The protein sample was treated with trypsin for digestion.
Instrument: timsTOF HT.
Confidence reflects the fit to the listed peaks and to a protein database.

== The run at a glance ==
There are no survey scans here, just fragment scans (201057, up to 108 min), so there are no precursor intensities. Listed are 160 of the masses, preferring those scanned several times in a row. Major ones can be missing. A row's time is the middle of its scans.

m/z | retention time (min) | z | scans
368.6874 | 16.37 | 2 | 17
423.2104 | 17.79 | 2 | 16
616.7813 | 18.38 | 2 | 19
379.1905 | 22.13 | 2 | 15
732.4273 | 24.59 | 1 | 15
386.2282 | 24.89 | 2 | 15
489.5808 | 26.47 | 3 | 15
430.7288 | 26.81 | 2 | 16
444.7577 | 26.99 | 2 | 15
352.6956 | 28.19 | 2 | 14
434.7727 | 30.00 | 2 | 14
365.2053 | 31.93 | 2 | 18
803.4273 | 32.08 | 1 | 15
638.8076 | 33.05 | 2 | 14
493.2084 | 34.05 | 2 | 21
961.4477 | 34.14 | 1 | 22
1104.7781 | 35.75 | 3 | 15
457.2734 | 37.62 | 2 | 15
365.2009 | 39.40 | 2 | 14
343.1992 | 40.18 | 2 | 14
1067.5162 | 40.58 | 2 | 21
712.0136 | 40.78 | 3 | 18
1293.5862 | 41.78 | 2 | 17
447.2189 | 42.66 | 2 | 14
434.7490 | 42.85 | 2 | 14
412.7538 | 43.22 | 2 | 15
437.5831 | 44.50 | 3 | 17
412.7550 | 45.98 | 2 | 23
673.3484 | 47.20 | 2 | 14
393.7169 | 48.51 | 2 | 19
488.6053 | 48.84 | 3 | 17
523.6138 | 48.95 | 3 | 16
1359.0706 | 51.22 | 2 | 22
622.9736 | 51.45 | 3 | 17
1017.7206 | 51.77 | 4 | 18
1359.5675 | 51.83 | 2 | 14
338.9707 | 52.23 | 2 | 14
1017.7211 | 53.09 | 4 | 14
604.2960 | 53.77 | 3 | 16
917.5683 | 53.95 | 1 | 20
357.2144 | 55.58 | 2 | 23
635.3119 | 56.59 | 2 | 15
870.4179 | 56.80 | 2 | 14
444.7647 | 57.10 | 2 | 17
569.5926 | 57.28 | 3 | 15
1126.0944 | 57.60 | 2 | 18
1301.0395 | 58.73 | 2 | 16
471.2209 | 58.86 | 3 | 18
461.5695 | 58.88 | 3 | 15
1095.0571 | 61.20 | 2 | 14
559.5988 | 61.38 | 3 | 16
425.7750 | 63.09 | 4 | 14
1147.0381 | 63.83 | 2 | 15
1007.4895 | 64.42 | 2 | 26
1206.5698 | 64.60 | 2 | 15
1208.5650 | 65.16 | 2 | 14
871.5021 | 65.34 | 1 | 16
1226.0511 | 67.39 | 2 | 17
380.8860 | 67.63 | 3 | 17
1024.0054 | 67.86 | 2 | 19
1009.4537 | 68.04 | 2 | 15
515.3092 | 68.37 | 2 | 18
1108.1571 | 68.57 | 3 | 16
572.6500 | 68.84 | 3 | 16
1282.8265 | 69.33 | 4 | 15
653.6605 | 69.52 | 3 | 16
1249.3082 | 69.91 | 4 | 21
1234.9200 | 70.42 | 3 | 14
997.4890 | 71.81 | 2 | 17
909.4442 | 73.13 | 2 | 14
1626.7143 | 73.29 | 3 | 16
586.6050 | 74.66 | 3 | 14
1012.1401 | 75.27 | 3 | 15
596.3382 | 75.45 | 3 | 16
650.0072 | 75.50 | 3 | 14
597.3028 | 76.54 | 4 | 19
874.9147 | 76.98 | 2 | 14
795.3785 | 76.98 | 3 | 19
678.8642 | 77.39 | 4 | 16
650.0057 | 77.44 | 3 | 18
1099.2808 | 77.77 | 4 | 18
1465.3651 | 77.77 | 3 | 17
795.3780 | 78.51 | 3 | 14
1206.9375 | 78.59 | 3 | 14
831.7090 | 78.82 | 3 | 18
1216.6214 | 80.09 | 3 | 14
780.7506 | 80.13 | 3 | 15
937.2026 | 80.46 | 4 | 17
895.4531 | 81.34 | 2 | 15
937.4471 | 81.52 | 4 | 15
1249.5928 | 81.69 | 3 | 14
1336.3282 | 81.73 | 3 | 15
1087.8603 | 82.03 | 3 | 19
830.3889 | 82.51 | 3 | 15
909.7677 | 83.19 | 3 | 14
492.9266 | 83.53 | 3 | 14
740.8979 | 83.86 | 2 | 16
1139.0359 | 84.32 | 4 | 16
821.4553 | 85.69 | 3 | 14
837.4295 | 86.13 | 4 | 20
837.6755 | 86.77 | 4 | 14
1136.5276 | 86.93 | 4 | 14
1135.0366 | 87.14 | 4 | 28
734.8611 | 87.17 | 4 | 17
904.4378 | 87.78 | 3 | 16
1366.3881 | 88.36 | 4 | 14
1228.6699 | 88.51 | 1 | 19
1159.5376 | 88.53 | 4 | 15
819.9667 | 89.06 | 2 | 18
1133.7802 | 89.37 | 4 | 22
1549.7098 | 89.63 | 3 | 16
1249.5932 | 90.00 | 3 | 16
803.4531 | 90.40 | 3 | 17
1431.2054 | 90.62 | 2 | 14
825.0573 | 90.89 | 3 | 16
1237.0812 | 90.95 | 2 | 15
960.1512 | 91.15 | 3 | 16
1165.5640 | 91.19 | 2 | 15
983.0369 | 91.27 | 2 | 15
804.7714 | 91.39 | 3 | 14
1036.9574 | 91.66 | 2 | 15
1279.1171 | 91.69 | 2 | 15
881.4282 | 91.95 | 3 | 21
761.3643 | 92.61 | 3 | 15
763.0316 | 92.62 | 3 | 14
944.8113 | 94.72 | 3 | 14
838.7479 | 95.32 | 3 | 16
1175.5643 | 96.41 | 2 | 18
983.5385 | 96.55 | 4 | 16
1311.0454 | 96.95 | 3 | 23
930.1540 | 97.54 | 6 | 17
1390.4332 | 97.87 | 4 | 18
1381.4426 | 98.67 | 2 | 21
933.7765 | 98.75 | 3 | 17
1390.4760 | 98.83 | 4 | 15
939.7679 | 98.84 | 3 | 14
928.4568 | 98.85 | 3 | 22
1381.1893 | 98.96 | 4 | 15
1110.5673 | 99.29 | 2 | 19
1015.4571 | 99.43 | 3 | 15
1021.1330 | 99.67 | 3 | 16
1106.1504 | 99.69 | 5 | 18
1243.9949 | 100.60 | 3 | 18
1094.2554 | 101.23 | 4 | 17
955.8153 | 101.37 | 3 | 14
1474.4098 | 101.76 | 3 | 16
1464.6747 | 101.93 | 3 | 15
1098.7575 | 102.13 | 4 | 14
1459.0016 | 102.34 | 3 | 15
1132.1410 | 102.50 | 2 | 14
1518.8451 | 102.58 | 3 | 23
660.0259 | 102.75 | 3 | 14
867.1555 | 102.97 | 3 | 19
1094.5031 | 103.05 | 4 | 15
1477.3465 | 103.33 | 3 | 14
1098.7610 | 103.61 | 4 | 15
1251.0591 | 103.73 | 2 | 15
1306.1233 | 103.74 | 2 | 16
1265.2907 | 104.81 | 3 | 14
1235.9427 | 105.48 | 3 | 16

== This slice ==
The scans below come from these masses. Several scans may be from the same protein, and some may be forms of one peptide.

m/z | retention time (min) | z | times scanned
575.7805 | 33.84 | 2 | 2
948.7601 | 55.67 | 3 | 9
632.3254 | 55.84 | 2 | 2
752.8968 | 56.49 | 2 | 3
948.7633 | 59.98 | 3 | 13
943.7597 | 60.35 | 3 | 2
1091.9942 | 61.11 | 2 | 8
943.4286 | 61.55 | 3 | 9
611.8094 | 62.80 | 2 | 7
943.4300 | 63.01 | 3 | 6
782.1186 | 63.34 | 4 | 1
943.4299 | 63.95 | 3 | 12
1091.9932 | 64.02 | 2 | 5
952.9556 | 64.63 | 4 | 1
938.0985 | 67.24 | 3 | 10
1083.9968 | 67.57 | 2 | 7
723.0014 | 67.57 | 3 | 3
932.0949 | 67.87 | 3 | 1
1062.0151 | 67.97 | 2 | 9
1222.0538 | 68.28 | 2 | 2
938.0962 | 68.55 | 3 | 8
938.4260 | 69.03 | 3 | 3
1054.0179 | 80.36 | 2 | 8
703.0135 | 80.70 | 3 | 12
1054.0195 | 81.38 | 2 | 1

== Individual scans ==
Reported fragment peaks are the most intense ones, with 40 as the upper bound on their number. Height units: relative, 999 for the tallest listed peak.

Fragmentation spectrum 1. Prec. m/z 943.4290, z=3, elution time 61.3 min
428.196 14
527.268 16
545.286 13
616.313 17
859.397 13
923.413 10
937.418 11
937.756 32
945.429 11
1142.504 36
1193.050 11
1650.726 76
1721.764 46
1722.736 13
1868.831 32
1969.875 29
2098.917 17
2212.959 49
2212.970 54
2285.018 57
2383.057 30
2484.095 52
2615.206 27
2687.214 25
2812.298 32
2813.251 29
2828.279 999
Candidate: AAAMTVANETFAPEGGDM[+15.9949]DIRPYDGGR 0.90
From: Internal (Core) protein (A0A6M4B765, Pseudomonas phage Epa15)
Identified fragments:
428.196	b5-H2O+
527.268	b6-H2O+
616.313	b7+
859.397	b9+
937.418	precursor-H2O+++
937.756	precursor-NH3+++
1142.504	y21++
1650.726	y15+
1721.764	y16+
1868.831	y17+
1969.875	y18+
2098.917	y19+
2212.959	y20+
2383.057	y22+
2484.095	y23+
2828.279	precursor+

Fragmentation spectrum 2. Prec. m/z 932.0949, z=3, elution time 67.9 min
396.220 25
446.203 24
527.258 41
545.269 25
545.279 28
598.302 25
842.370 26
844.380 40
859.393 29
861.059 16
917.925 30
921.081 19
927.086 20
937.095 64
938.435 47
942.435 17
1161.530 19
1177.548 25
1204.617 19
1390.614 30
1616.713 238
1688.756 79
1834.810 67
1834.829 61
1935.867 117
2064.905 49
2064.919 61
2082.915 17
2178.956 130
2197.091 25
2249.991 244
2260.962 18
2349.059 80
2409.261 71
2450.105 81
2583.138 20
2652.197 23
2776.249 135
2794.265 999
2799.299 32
Candidate: AAAMTVANETFAPEGGDMD[-18.0106]IRPYDGGR 0.15; alternatively AAAMTVANETFAPEGGDMDIRPYD[-18.0106]GGR 0.15; alternatively AAAMTVANETFAPEGGD[-18.0106]MDIRPYDGGR 0.05; alternatively none of these 0.65
From: Internal (Core) protein (A0A6M4B765, Pseudomonas phage Epa15), if the peptide is right
Identified fragments (top candidate):
446.203	b5+
527.258	b6-H2O+
545.279	b6+
598.302	b7-H2O+
842.370	b9-NH3+
844.380	y16++
859.393	b9+
861.059	y24+++
917.925	y17++
942.435	b10-H2O+
1390.614	y13+
1616.713	y15+
1834.810	y17+
1935.867	y18+
2064.905	y19+
2178.956	y20+
2249.991	y21+
2349.059	y22+
2450.105	y23+
2652.197	y25+
2794.265	precursor+

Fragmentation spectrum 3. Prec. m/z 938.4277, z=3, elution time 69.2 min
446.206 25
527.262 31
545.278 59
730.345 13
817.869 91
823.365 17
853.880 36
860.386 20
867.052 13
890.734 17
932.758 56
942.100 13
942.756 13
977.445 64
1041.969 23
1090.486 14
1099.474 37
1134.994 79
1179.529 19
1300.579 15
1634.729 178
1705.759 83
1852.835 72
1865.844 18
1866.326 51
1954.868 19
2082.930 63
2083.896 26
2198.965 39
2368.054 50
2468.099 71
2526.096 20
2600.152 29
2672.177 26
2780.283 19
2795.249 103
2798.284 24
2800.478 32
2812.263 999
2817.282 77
Candidate: AAAMTVAN[+0.9840]ETFAPEGGDMDIRPYDGGR 0.90
From: Internal (Core) protein (A0A6M4B765, Pseudomonas phage Epa15)
Identified fragments:
446.206	b5+
527.262	b6-H2O+
545.278	b6+
817.869	y15++
860.386	b9+
932.758	precursor-NH3+++
977.445	y18++
1041.969	y19++
1090.486	b11-H2O+
1099.474	y20++
1134.994	y21++
1179.529	b12+
1300.579	y24++
1705.759	y16+
1852.835	y17+
2082.930	y19+
2368.054	y22+
2600.152	y24+

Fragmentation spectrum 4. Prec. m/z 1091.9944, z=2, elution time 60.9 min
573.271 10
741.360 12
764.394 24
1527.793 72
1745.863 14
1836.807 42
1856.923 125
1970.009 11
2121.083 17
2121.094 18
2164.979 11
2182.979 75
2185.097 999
Candidate: unassigned

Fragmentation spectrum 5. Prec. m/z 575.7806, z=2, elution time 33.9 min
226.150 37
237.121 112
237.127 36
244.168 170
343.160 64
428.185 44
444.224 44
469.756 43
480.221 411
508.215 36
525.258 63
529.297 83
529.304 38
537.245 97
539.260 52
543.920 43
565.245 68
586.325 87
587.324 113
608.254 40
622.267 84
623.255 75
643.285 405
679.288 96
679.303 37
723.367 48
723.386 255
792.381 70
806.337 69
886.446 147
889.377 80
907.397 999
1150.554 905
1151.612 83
Candidate: TYYHGGLDPK 0.99
From: Internal (Core) protein (A0A6M4B765, Pseudomonas phage Epa15)
Identified fragments:
237.121	a2+
244.168	y2+
428.185	b3+
525.258	y9++
529.297	y5+
537.245	a4+
565.245	b4+
586.325	y6+
622.267	b5+
679.288	b6+
723.386	y7+
792.381	b7+
886.446	y8+
889.377	b8-H2O+
907.397	b8+
1150.554	precursor+

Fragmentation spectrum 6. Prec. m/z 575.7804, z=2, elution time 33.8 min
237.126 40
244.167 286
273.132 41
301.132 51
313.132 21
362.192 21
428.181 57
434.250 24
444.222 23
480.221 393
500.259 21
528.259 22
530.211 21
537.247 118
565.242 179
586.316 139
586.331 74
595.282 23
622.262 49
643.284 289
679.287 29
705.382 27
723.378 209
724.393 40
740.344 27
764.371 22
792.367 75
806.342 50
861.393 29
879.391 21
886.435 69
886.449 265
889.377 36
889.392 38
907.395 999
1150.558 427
Same precursor as scan 5 and at about the same time. Recurring here: that scan's b5+, b6+, b7+, b8+, y2+, y6+, y7+ and y8+.
Candidate: TYYHGGLDPK 0.99
From: Internal (Core) protein (A0A6M4B765, Pseudomonas phage Epa15)
Identified fragments:
237.126	a2+
244.167	y2+
362.192	y7++
428.181	b3+
537.247	a4+
565.242	b4+
586.316	y6+
622.262	b5+
679.287	b6+
723.378	y7+
764.371	a7+
792.367	b7+
886.435	y8+
889.377	b8-H2O+
907.395	b8+
1150.558	precursor+

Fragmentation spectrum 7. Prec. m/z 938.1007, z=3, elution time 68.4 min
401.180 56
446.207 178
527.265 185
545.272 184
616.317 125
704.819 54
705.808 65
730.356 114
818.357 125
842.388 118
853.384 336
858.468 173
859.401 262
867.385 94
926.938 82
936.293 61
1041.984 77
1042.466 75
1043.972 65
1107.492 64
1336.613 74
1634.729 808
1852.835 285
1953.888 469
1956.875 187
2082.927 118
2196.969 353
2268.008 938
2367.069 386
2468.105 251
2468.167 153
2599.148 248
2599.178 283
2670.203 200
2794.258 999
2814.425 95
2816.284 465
Compared with scan 3, this peptide measures about 0.98 Da lighter. The peaks in common include that scan's b5+, b6+, y17+ and y19+. Moved by the same mass: scan 3's b9+ to 859.401, y22+ to 2367.069, y24+ to 2599.148.
Candidate: AAAMTVANETFAPEGGDMDIRPYDGGR 0.90
From: Internal (Core) protein (A0A6M4B765, Pseudomonas phage Epa15)
Identified fragments:
446.207	b5+
527.265	b6-H2O+
545.272	b6+
616.317	b7+
704.819	y13++
730.356	b8+
853.384	y16++
859.401	b9+
1634.729	y15+
1852.835	y17+
1953.888	y18+
2082.927	y19+
2196.969	y20+
2268.008	y21+
2367.069	y22+
2468.105	y23+
2599.148	y24+
2670.203	y25+

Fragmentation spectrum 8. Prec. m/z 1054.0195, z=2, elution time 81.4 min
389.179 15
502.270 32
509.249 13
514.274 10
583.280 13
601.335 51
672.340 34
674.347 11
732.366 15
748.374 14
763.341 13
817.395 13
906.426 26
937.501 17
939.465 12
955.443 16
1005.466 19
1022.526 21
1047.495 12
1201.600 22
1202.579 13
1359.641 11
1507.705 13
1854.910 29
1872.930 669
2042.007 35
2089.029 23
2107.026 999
Candidate: AYPGLVMSAPIELMEEAQR at M+2 0.85; alternatively none of these 0.15
From: Internal (Core) protein (A0A6M4B765, Pseudomonas phage Epa15)
Identified fragments:
389.179	b4+
502.270	b5+
601.335	b6+
732.366	b7+
763.341	y6+
1005.466	y8+

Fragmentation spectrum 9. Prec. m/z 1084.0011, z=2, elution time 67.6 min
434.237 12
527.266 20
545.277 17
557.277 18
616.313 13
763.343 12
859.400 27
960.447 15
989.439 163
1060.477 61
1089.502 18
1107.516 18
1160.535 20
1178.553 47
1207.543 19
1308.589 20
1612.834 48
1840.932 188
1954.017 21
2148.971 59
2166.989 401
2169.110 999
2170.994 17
Against scan 7, the neutral mass is about 645.29 Da lighter. The peaks in common include scan 7's b6+, b7+ and b9+. Shifted by that mass: that scan's y15+ to 989.439 (y9+ here), y17+ to 1207.543 (y11+ here), y18+ to 1308.589 (y12+ here).
Candidate: AAAMTVANETFAPEGGDMDIR 0.90
From: Internal (Core) protein (A0A6M4B765, Pseudomonas phage Epa15)
Identified fragments:
527.266	b6-H2O+
545.277	b6+
616.313	b7+
763.343	y7+
859.400	b9+
960.447	b10+
989.439	y9+
1060.477	y10+
1089.502	b11-H2O+
1107.516	b11+
1160.535	b12-H2O+
1178.553	b12+
1207.543	y11+
1308.589	y12+
2166.989	precursor+

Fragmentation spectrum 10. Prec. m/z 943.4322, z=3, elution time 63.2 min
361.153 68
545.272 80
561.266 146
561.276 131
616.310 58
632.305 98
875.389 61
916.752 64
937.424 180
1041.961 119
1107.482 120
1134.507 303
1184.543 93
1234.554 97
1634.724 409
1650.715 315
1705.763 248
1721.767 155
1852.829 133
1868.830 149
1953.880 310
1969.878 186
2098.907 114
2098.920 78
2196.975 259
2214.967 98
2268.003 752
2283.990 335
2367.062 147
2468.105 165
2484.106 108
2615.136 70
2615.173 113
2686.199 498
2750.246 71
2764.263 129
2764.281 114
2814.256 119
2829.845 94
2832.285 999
Compared with scan 7, this peptide measures about 15.99 Da heavier. The peaks in common include that scan's y15+, y17+, y18+, y20+, y21+, y22+ and y23+. Moved by the same mass: that scan's b6+ to 561.266, b7+ to 632.305, b9+ to 875.389, y24+ to 2615.136, y25+ to 2686.199.
Candidate: AAAM[+15.9949]TVANETFAPEGGDMDIRPYDGGR 0.90
From: Internal (Core) protein (A0A6M4B765, Pseudomonas phage Epa15)
Identified fragments:
361.153	b4+
561.266	b6+
632.305	b7+
875.389	b9+
937.424	precursor-H2O+++
1041.961	y19++
1134.507	y21++
1234.554	y23++
1634.724	y15+
1705.763	y16+
1852.829	y17+
1953.880	y18+
2196.975	y20+
2268.003	y21+
2367.062	y22+
2468.105	y23+
2615.136	y24+
2686.199	y25+

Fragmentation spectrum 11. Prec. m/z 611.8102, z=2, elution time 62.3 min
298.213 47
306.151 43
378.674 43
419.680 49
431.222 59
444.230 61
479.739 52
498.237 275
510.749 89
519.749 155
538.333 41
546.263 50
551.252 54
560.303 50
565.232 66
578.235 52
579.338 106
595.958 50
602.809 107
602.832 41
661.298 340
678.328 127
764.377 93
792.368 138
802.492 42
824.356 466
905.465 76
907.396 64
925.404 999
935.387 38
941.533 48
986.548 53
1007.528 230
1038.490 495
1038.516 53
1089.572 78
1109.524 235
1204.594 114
Candidate: LALTYYHGGLD 0.99
From: Internal (Core) protein (A0A6M4B765, Pseudomonas phage Epa15)
Identified fragments:
298.213	b3+
479.739	b9-H2O++
498.237	y5+
510.749	y9-H2O++
519.749	y9++
546.263	y10-H2O++
602.809	precursor-H2O++
661.298	y6+
824.356	y7+
907.396	y8-H2O+
925.404	y8+
1038.490	y9+
1089.572	b10+
1109.524	y10+

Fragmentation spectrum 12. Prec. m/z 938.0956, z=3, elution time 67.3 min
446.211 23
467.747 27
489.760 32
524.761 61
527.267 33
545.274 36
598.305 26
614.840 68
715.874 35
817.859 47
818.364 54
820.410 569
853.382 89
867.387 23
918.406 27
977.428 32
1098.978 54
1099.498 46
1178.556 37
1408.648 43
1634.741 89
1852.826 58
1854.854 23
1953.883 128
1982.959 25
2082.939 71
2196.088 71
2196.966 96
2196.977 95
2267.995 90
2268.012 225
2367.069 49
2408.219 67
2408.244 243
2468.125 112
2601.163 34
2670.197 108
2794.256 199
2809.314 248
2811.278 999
The same precursor as scan 7. Shared peaks include that scan's y17+, y18+, y19+, y20+, y21+, y22+, y23+ and y25+.
Candidate: AAAMTVANETFAPEGGDMDIRPYDGGR 0.98
From: Internal (Core) protein (A0A6M4B765, Pseudomonas phage Epa15)
Identified fragments:
446.211	b5+
524.761	y9++
527.267	b6-H2O+
545.274	b6+
598.305	b7-H2O+
817.859	y15++
818.364	y15++ M+1
820.410	y7+
853.382	y16++
918.406	y17-NH3++
977.428	y18++
1098.978	y20++
1178.556	b12+
1408.648	y13+
1634.741	y15+
1852.826	y17+
1953.883	y18+
2082.939	y19+
2196.966	y20+
2267.995	y21+
2367.069	y22+
2468.125	y23+
2670.197	y25+

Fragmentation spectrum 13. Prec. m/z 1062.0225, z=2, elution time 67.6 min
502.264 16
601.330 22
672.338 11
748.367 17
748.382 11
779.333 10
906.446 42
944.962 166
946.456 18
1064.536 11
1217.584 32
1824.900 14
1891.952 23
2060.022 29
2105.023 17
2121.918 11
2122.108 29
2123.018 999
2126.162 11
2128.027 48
Candidate: AYPGLVM[+15.9949]SAPIELMEEAQR at M+2 0.45; alternatively AYPGLVM[+15.9949]SAPIELMEEAQ[+0.9840]R at M+1 0.10; alternatively none of these 0.45
From: Internal (Core) protein (A0A6M4B765, Pseudomonas phage Epa15), if the peptide is right
Identified fragments (top candidate):
502.264	b5+
601.330	b6+
748.367	b7+
906.446	b9+

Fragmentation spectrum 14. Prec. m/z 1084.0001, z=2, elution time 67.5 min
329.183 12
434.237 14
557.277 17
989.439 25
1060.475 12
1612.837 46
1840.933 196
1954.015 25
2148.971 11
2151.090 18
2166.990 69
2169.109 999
Candidate: AAAMTVANETFAPEGGDMDIR 0.60; alternatively none of these 0.40
From: Internal (Core) protein (A0A6M4B765, Pseudomonas phage Epa15), if the peptide is right
Identified fragments:
989.439	y9+
1060.475	y10+
2166.990	precursor+

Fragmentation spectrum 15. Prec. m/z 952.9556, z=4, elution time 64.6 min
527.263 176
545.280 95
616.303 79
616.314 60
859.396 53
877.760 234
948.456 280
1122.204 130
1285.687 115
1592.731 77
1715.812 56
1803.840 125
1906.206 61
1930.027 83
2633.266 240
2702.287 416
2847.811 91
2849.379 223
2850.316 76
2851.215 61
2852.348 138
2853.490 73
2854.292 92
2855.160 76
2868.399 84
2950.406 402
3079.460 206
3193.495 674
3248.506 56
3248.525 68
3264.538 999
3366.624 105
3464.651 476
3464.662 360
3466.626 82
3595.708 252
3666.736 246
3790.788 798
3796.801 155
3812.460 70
Relative to scan 7, the neutral mass is about 996.51 Da heavier. Shared peaks include that scan's b6+, b7+ and b9+. Shifted by that mass: scan 7's y17+ to 2849.379 (y26+ here), y18+ to 2950.406 (y27+ here), y19+ to 3079.460 (y28+ here), y20+ to 3193.495 (y29+ here), y21+ to 3264.538 (y30+ here).
Candidate: AAAMTVANETFAPEGGDMDIRPYDGGRLETPDQGKK 0.90
From: Internal (Core) protein (A0A6M4B765, Pseudomonas phage Epa15)
Identified fragments:
527.263	b6-H2O+
545.280	b6+
616.314	b7+
859.396	b9+
877.760	y24+++
948.456	precursor-H2O++++
1285.687	y12+
1930.027	y17+
2702.287	y25+
2849.379	y26+
2950.406	y27+
3079.460	y28+
3193.495	y29+
3264.538	y30+
3464.651	y32+
3595.708	y33+
3666.736	y34+

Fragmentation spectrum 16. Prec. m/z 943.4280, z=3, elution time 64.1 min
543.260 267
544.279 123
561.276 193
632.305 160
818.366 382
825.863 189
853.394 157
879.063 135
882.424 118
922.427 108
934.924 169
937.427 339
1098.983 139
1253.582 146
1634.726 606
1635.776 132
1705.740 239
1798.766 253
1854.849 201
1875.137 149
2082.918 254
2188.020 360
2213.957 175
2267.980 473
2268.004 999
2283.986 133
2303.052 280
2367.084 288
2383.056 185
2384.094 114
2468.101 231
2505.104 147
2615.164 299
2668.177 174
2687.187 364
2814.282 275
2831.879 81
The same precursor as scan 10. Shared peaks include scan 10's b6+, b7+, y15+, y16+, y21+, y22+, y23+ and y24+.
Candidate: AAAM[+15.9949]TVANETFAPEGGDMDIRPYDGGR 0.90
From: Internal (Core) protein (A0A6M4B765, Pseudomonas phage Epa15)
Identified fragments:
543.260	b6-H2O+
561.276	b6+
632.305	b7+
853.394	y16++
937.427	precursor-H2O+++
1098.983	y20++
1634.726	y15+
1705.740	y16+
2082.918	y19+
2268.004	y21+
2367.084	y22+
2468.101	y23+
2615.164	y24+
2668.177	y25-H2O+

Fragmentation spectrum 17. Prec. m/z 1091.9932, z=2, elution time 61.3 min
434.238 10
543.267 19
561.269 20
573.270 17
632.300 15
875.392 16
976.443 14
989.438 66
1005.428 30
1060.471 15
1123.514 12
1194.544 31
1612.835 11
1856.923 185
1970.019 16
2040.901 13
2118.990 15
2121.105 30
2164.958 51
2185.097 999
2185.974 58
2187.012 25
Compared with scan 9, this peptide measures about 15.98 Da heavier. The peaks in common include that scan's y9+ and y10+. Shifted by that mass: scan 9's b6+ to 561.269, b9+ to 875.392, b10+ to 976.443, b11+ to 1123.514, b12+ to 1194.544.
Candidate: AAAM[+15.9949]TVANETFAPEGGDMDIR 0.90
From: Internal (Core) protein (A0A6M4B765, Pseudomonas phage Epa15)
Identified fragments:
561.269	b6+
875.392	b9+
976.443	b10+
989.438	y9+
1060.471	y10+
1123.514	b11+
1194.544	b12+
2040.901	y19+

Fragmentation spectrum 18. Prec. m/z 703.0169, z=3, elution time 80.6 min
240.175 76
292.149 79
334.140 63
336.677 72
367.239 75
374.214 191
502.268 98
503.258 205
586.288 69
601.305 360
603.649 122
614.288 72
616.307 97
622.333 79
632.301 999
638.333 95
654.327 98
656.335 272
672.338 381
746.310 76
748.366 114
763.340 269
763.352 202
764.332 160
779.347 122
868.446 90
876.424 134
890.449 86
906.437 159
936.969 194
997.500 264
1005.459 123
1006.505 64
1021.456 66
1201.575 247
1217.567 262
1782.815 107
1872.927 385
Candidate: AYPGLVMSAPIELMEEAQR at M+2 0.90
From: Internal (Core) protein (A0A6M4B765, Pseudomonas phage Epa15)
Identified fragments:
374.214	y3+
502.268	b5+
503.258	y4+
614.288	y5-H2O+
632.301	y5+
746.310	y6-NH3+
763.340	y6+
876.424	y7+
890.449	b9+
1005.459	y8+

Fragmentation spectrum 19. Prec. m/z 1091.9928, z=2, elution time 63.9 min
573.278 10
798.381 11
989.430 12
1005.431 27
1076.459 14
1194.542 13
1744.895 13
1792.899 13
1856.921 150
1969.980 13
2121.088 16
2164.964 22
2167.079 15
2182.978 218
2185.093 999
Candidate: AAAMTVANETFAPEGGDM[+15.9949]DIR 0.30; alternatively AAAM[+15.9949]TVANETFAPEGGDMDIR 0.25; alternatively none of these 0.45
From: Internal (Core) protein (A0A6M4B765, Pseudomonas phage Epa15), if the peptide is right
Identified fragments (top candidate):
1005.431	y9+
1076.459	y10+
2182.978	precursor+

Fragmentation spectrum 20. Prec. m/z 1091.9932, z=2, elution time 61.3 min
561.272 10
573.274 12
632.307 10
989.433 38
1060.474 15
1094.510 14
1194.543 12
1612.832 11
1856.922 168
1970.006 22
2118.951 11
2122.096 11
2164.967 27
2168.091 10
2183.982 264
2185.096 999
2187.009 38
The same precursor as scan 17 and at about the same time. The peaks in common include scan 17's b6+, b12+, y9+ and y10+.
Candidate: AAAM[+15.9949]TVANETFAPEGGDMDIR 0.60; alternatively none of these 0.40
From: Internal (Core) protein (A0A6M4B765, Pseudomonas phage Epa15), if the peptide is right
Identified fragments:
561.272	b6+
632.307	b7+
989.433	y9+
1060.474	y10+
1194.543	b12+

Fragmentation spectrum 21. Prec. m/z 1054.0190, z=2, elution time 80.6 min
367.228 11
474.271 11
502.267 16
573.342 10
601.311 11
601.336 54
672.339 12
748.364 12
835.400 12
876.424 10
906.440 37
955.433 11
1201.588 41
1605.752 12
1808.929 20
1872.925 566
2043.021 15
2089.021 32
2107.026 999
Candidate: AYPGLVMSAPIELMEEAQR at M+2 0.55; alternatively none of these 0.45
From: Internal (Core) protein (A0A6M4B765, Pseudomonas phage Epa15), if the peptide is right
Identified fragments:
474.271	a5+
502.267	b5+
573.342	a6+
601.336	b6+
876.424	y7+

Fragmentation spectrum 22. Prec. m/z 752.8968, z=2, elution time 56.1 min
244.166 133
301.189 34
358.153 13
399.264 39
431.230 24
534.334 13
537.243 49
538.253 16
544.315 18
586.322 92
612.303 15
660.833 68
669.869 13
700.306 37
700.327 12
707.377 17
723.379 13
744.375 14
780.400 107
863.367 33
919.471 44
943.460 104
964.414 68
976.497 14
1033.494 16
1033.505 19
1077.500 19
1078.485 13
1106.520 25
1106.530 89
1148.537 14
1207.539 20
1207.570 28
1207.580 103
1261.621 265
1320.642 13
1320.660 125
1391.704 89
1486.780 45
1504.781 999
Compared with scan 11, this peptide measures about 282.17 Da heavier. Moved by the same mass: that scan's y5+ to 780.400 (y7+ here), y6+ to 943.460 (y8+ here), y7+ to 1106.530 (y9+ here), y8+ to 1207.570 (y10+ here), y9+ to 1320.660 (y11+ here).
Candidate: LALTYYH[+57.0215]GGLDPK 0.75; alternatively none of these 0.25
From: Internal (Core) protein (A0A6M4B765, Pseudomonas phage Epa15), if the peptide is right
Identified fragments:
244.166	y2+
358.153	internal-YH[+57.0215]
399.264	b4+
544.315	b5-H2O+
586.322	y6+
660.833	y11++
707.377	b6-H2O+
744.375	precursor-NH3++
780.400	y7+
919.471	b7+
943.460	y8+
976.497	b8+
1033.505	b9+
1106.530	y9+
1207.570	y10+
1261.621	b11+
1320.660	y11+
1391.704	y12+
1504.781	precursor+

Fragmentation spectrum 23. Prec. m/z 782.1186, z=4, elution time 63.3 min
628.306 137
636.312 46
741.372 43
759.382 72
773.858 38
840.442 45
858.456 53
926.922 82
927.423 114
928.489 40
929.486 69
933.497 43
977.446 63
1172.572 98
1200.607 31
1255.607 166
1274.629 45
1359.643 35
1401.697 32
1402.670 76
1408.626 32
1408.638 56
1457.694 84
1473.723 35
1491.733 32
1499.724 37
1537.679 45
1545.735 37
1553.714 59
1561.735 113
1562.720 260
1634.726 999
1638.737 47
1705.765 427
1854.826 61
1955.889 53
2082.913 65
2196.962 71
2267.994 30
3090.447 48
Candidate: [+57.0215]-QKAAAMTVANETFAPEGGDMDIRPYDGGR 0.20; alternatively QK[+57.0215]AAAMTVANETFAPEGGDMDIRPYDGGR 0.15; alternatively none of these 0.65
From: Internal (Core) protein (A0A6M4B765, Pseudomonas phage Epa15), if the peptide is right
Identified fragments (top candidate):
628.306	b12-H2O++
741.372	b7-H2O+
759.382	b7+
840.442	b8-H2O+
858.456	b8+
926.922	y17++
927.423	y17++ M+1
929.486	b9+
933.497	y8+
977.446	y18++
1172.572	b11+
1255.607	b12-H2O+
1402.670	b13-H2O+
1408.626	y13+
1473.723	b14-H2O+
1491.733	b14+
1537.679	y14+
1634.726	y15+
1705.765	y16+
2082.913	y19+
2196.962	y20+
2267.994	y21+

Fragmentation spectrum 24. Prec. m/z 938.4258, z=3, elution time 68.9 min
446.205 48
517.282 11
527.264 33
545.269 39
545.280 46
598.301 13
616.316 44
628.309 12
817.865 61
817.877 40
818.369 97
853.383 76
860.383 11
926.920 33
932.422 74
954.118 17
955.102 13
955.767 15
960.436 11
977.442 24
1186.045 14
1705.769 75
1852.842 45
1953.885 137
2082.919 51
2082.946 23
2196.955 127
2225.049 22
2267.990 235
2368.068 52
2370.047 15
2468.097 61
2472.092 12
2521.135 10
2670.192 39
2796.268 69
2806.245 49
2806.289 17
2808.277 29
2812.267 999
Candidate: AAAMTVAN[+0.9840]ETFAPEGGDMDIRPYDGGR 0.50; alternatively AAAMTVANETFAPEGGDMDIRPYDGGR at M+1 0.40
From: Internal (Core) protein (A0A6M4B765, Pseudomonas phage Epa15)
Identified fragments (top candidate):
446.205	b5+
517.282	a6+
527.264	b6-H2O+
545.280	b6+
598.301	b7-H2O+
616.316	b7+
817.865	y15++
818.369	y15++ M+1
853.383	y16++
860.383	b9+
926.920	y17++
932.422	precursor-H2O+++
977.442	y18++
1705.769	y16+
1852.842	y17+
1953.885	y18+
2082.919	y19+
2368.068	y22+

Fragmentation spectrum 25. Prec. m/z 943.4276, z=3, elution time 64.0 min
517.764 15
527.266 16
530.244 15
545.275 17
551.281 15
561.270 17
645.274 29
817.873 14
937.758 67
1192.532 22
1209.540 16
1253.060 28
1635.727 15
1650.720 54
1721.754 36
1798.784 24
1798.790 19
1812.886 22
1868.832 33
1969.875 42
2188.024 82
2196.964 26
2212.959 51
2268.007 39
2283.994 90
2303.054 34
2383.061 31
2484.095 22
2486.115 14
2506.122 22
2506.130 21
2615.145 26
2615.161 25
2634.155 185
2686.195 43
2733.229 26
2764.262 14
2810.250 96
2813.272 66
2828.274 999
The same precursor as scan 1, but 3 min later. Shared peaks include that scan's y15+, y16+, y17+, y18+, y20+, y22+ and y23+.
Candidate: AAAMTVANETFAPEGGDM[+15.9949]DIRPYDGGR 0.90
From: Internal (Core) protein (A0A6M4B765, Pseudomonas phage Epa15)
Identified fragments:
527.266	b6-H2O+
545.275	b6+
937.758	precursor-NH3+++
1650.720	y15+
1721.754	y16+
1868.832	y17+
1969.875	y18+
2212.959	y20+
2283.994	y21+
2383.061	y22+
2484.095	y23+
2615.145	y24+
2686.195	y25+
2828.274	precursor+

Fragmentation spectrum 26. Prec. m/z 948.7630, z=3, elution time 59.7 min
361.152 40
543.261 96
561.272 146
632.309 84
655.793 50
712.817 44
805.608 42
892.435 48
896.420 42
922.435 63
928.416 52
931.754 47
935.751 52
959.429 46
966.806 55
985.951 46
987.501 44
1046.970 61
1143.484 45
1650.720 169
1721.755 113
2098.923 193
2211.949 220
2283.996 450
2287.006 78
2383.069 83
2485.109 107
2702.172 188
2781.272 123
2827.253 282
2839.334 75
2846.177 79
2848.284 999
Compared with scan 10, this peptide measures about 15.99 Da heavier. Shared peaks include that scan's b4+, b6+ and b7+. Moved by the same mass: that scan's y15+ to 1650.720, y16+ to 1721.755, y21+ to 2283.996, y22+ to 2383.069, y25+ to 2702.172.
Candidate: AAAM[+15.9949]TVANETFAPEGGDM[+15.9949]DIRPYDGGR 0.90
From: Internal (Core) protein (A0A6M4B765, Pseudomonas phage Epa15)
Identified fragments:
361.152	b4+
543.261	b6-H2O+
561.272	b6+
632.309	b7+
655.793	y11++
712.817	y13++
1650.720	y15+
1721.755	y16+
2098.923	y19+
2283.996	y21+
2383.069	y22+
2702.172	y25+

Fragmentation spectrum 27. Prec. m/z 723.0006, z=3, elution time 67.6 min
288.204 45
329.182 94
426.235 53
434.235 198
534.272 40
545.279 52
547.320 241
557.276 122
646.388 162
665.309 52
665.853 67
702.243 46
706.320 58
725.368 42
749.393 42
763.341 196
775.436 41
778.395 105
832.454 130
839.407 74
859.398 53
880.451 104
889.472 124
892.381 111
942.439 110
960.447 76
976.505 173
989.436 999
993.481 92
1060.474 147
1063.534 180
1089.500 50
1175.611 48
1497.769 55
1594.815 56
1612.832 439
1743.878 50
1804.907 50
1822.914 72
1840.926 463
Same neutral mass as scan 9, at another charge and at about the same time. Shared peaks include scan 9's b6+, b9+, b10+, y7+, y9+ and y10+.
Candidate: AAAMTVANETFAPEGGDMDIR 0.99
From: Internal (Core) protein (A0A6M4B765, Pseudomonas phage Epa15)
Identified fragments:
288.204	y2+
534.272	y4+
545.279	b6+
706.320	y6+
763.341	y7+
859.398	b9+
892.381	y8+
942.439	b10-H2O+
960.447	b10+
989.436	y9+
1060.474	y10+
1089.500	b11-H2O+

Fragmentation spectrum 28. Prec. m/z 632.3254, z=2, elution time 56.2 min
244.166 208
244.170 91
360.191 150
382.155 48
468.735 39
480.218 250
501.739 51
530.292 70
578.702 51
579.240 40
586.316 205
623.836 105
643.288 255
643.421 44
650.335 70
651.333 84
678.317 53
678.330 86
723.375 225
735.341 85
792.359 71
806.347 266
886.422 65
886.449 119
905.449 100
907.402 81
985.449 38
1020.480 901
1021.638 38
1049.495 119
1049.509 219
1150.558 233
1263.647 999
Compared with scan 5, the neutral mass is about 113.09 Da heavier. The peaks in common include that scan's y2+, y6+, y7+ and y8+. Moved by the same mass: scan 5's b4+ to 678.330 (b5+ here), b5+ to 735.341 (b6+ here), b6+ to 792.359 (b7+ here), b8+ to 1020.480 (b9+ here).
Candidate: LTYYHGGLDPK 0.99
From: Internal (Core) protein (A0A6M4B765, Pseudomonas phage Epa15)
Identified fragments:
244.166	y2+
360.191	b3-H2O+
501.739	b9-H2O++
586.316	y6+
650.335	a5+
678.330	b5+
723.375	y7+
735.341	b6+
792.359	b7+
886.449	y8+
905.449	b8+
1020.480	b9+
1049.509	y9+
1150.558	y10+

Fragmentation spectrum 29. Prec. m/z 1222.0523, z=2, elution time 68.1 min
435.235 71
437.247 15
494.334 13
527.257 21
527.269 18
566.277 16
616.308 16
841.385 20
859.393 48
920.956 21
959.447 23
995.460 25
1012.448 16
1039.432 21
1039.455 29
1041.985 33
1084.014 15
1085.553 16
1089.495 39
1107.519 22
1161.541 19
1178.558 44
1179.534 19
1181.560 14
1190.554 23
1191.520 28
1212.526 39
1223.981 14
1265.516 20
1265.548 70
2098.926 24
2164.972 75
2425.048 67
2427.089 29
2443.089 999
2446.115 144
Relative to scan 1, this peptide measures about 385.18 Da lighter. The peaks in common include that scan's b7+ and b9+. Moved by the same mass: that scan's y15+ to 1265.548 (y11+ here), y23+ to 2098.926 (y19+ here).
Candidate: AAAMTVANETFAPEGGDM[+15.9949]DIRPY 0.90
From: Internal (Core) protein (A0A6M4B765, Pseudomonas phage Epa15)
Identified fragments:
435.235	y3+
527.269	b6-H2O+
616.308	b7+
841.385	b9-H2O+
859.393	b9+
1039.455	y9+
1089.495	b11-H2O+
1107.519	b11+
1161.541	b12-NH3+
1178.558	b12+
1265.548	y11+
2098.926	y19+
2164.972	b21+
2443.089	precursor+

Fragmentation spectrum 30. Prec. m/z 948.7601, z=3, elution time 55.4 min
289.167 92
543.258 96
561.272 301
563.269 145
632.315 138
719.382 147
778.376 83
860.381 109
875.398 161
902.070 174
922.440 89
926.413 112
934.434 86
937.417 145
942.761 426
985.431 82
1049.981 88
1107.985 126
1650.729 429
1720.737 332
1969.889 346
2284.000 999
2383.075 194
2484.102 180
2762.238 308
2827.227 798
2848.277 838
The same precursor as scan 26, but 4 min earlier. Shared peaks include that scan's b6+, b7+, y15+, y21+ and y22+.
Candidate: AAAM[+15.9949]TVANETFAPEGGDM[+15.9949]DIRPYDGGR 0.90
From: Internal (Core) protein (A0A6M4B765, Pseudomonas phage Epa15)
Identified fragments:
289.167	y3+
543.258	b6-H2O+
561.272	b6+
632.315	b7+
875.398	b9+
926.413	y17-NH3++
942.761	precursor-H2O+++
985.431	y18++
1049.981	y19++
1650.729	y15+
1969.889	y18+
2284.000	y21+
2383.075	y22+
2484.102	y23+

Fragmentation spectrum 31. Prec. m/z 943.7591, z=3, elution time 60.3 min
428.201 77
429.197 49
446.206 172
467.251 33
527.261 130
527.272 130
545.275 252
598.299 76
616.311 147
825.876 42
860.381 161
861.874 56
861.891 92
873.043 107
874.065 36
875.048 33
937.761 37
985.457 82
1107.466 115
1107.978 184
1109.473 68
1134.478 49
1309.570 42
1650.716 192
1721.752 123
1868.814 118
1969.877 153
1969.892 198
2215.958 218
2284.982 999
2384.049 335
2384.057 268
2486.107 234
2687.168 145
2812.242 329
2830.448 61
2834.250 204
Compared with scan 1, this peptide measures about 0.99 Da heavier. Shared peaks include that scan's b7+, y15+, y16+, y17+ and y18+. Shifted by that mass: scan 1's b9+ to 860.381, y22+ to 2384.049.
Candidate: AAAMTVAN[+0.9840]ETFAPEGGDM[+15.9949]DIRPYDGGR 0.65; alternatively none of these 0.35
From: Internal (Core) protein (A0A6M4B765, Pseudomonas phage Epa15), if the peptide is right
Identified fragments:
428.201	b5-H2O+
446.206	b5+
467.251	y8++
527.261	b6-H2O+
545.275	b6+
598.299	b7-H2O+
616.311	b7+
860.381	b9+
937.761	precursor-H2O+++
1107.466	y20++
1134.478	y21-NH3++
1650.716	y15+
1721.752	y16+
1868.814	y17+
1969.877	y18+
2284.982	y21+
2384.049	y22+
2687.168	y25+

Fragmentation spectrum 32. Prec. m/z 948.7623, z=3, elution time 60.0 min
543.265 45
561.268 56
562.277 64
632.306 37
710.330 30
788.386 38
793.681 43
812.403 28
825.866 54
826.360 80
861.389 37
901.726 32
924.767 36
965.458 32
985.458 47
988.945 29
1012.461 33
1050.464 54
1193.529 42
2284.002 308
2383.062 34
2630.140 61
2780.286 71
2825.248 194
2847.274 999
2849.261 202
Candidate: AAAM[+15.9949]TVANETFAPEGGDM[+15.9949]DIRPYDGGR 0.35; alternatively none of these 0.65
From: Internal (Core) protein (A0A6M4B765, Pseudomonas phage Epa15), if the peptide is right
Identified fragments:
543.265	b6-H2O+
561.268	b6+
632.306	b7+
825.866	y15++
861.389	y16++
985.458	y18++
2284.002	y21+
2383.062	y22+

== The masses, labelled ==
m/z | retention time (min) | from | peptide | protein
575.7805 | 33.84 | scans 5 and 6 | TYYHGGLDPK | Internal (Core) protein (A0A6M4B765)
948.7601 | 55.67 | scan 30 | AAAM[+15.9949]TVANETFAPEGGDM[+15.9949]DIRPYDGGR | Internal (Core) protein (A0A6M4B765)
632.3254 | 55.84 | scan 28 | LTYYHGGLDPK | Internal (Core) protein (A0A6M4B765)
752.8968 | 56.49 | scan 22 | LALTYYH[+57.0215]GGLDPK (uncertain) | Internal (Core) protein (A0A6M4B765), if the peptide is right
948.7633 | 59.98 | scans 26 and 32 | AAAM[+15.9949]TVANETFAPEGGDM[+15.9949]DIRPYDGGR | Internal (Core) protein (A0A6M4B765)
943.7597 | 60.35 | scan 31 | AAAMTVAN[+0.9840]ETFAPEGGDM[+15.9949]DIRPYDGGR (uncertain) | Internal (Core) protein (A0A6M4B765), if the peptide is right
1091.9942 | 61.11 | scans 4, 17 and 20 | AAAM[+15.9949]TVANETFAPEGGDMDIR | Internal (Core) protein (A0A6M4B765)
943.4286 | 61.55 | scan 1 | AAAMTVANETFAPEGGDM[+15.9949]DIRPYDGGR | Internal (Core) protein (A0A6M4B765)
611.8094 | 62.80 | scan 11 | LALTYYHGGLD | Internal (Core) protein (A0A6M4B765)
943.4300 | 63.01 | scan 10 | AAAM[+15.9949]TVANETFAPEGGDMDIRPYDGGR | Internal (Core) protein (A0A6M4B765)
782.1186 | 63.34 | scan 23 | [+57.0215]-QKAAAMTVANETFAPEGGDMDIRPYDGGR (only a guess) | Internal (Core) protein (A0A6M4B765), if the peptide is right
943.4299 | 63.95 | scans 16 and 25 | AAAM[+15.9949]TVANETFAPEGGDMDIRPYDGGR | Internal (Core) protein (A0A6M4B765)
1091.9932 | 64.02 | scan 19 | AAAMTVANETFAPEGGDM[+15.9949]DIR (only a guess) | Internal (Core) protein (A0A6M4B765), if the peptide is right
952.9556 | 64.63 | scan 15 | AAAMTVANETFAPEGGDMDIRPYDGGRLETPDQGKK | Internal (Core) protein (A0A6M4B765)
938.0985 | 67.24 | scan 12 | AAAMTVANETFAPEGGDMDIRPYDGGR | Internal (Core) protein (A0A6M4B765)
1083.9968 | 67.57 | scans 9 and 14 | AAAMTVANETFAPEGGDMDIR | Internal (Core) protein (A0A6M4B765)
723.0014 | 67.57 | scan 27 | AAAMTVANETFAPEGGDMDIR | Internal (Core) protein (A0A6M4B765)
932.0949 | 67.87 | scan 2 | AAAMTVANETFAPEGGDMD[-18.0106]IRPYDGGR (only a guess) | Internal (Core) protein (A0A6M4B765), if the peptide is right
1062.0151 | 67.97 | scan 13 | AYPGLVM[+15.9949]SAPIELMEEAQR at M+2 (only a guess) | Internal (Core) protein (A0A6M4B765), if the peptide is right
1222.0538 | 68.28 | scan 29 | AAAMTVANETFAPEGGDM[+15.9949]DIRPY | Internal (Core) protein (A0A6M4B765)
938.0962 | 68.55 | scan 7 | AAAMTVANETFAPEGGDMDIRPYDGGR | Internal (Core) protein (A0A6M4B765)
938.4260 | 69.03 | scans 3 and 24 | AAAMTVAN[+0.9840]ETFAPEGGDMDIRPYDGGR | Internal (Core) protein (A0A6M4B765)
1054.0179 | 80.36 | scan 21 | AYPGLVMSAPIELMEEAQR at M+2 (uncertain) | Internal (Core) protein (A0A6M4B765), if the peptide is right
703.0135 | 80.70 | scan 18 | AYPGLVMSAPIELMEEAQR at M+2 | Internal (Core) protein (A0A6M4B765)
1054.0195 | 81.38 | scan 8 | AYPGLVMSAPIELMEEAQR at M+2 | Internal (Core) protein (A0A6M4B765)

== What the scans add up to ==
- Scans 1, 3, 5, 6, 7, 8, 9, 10, 11, 12, 15, 16, 17, 18, 24, 25, 26, 27, 28, 29 and 30: 8 peptides of Internal (Core) protein (A0A6M4B765, Pseudomonas phage Epa15). These scans cover residues 571-583, 591-609 and 613-648 of its 858 residues. Scans 2, 13, 14, 19, 20, 21, 22, 23, 31 and 32 may belong here too.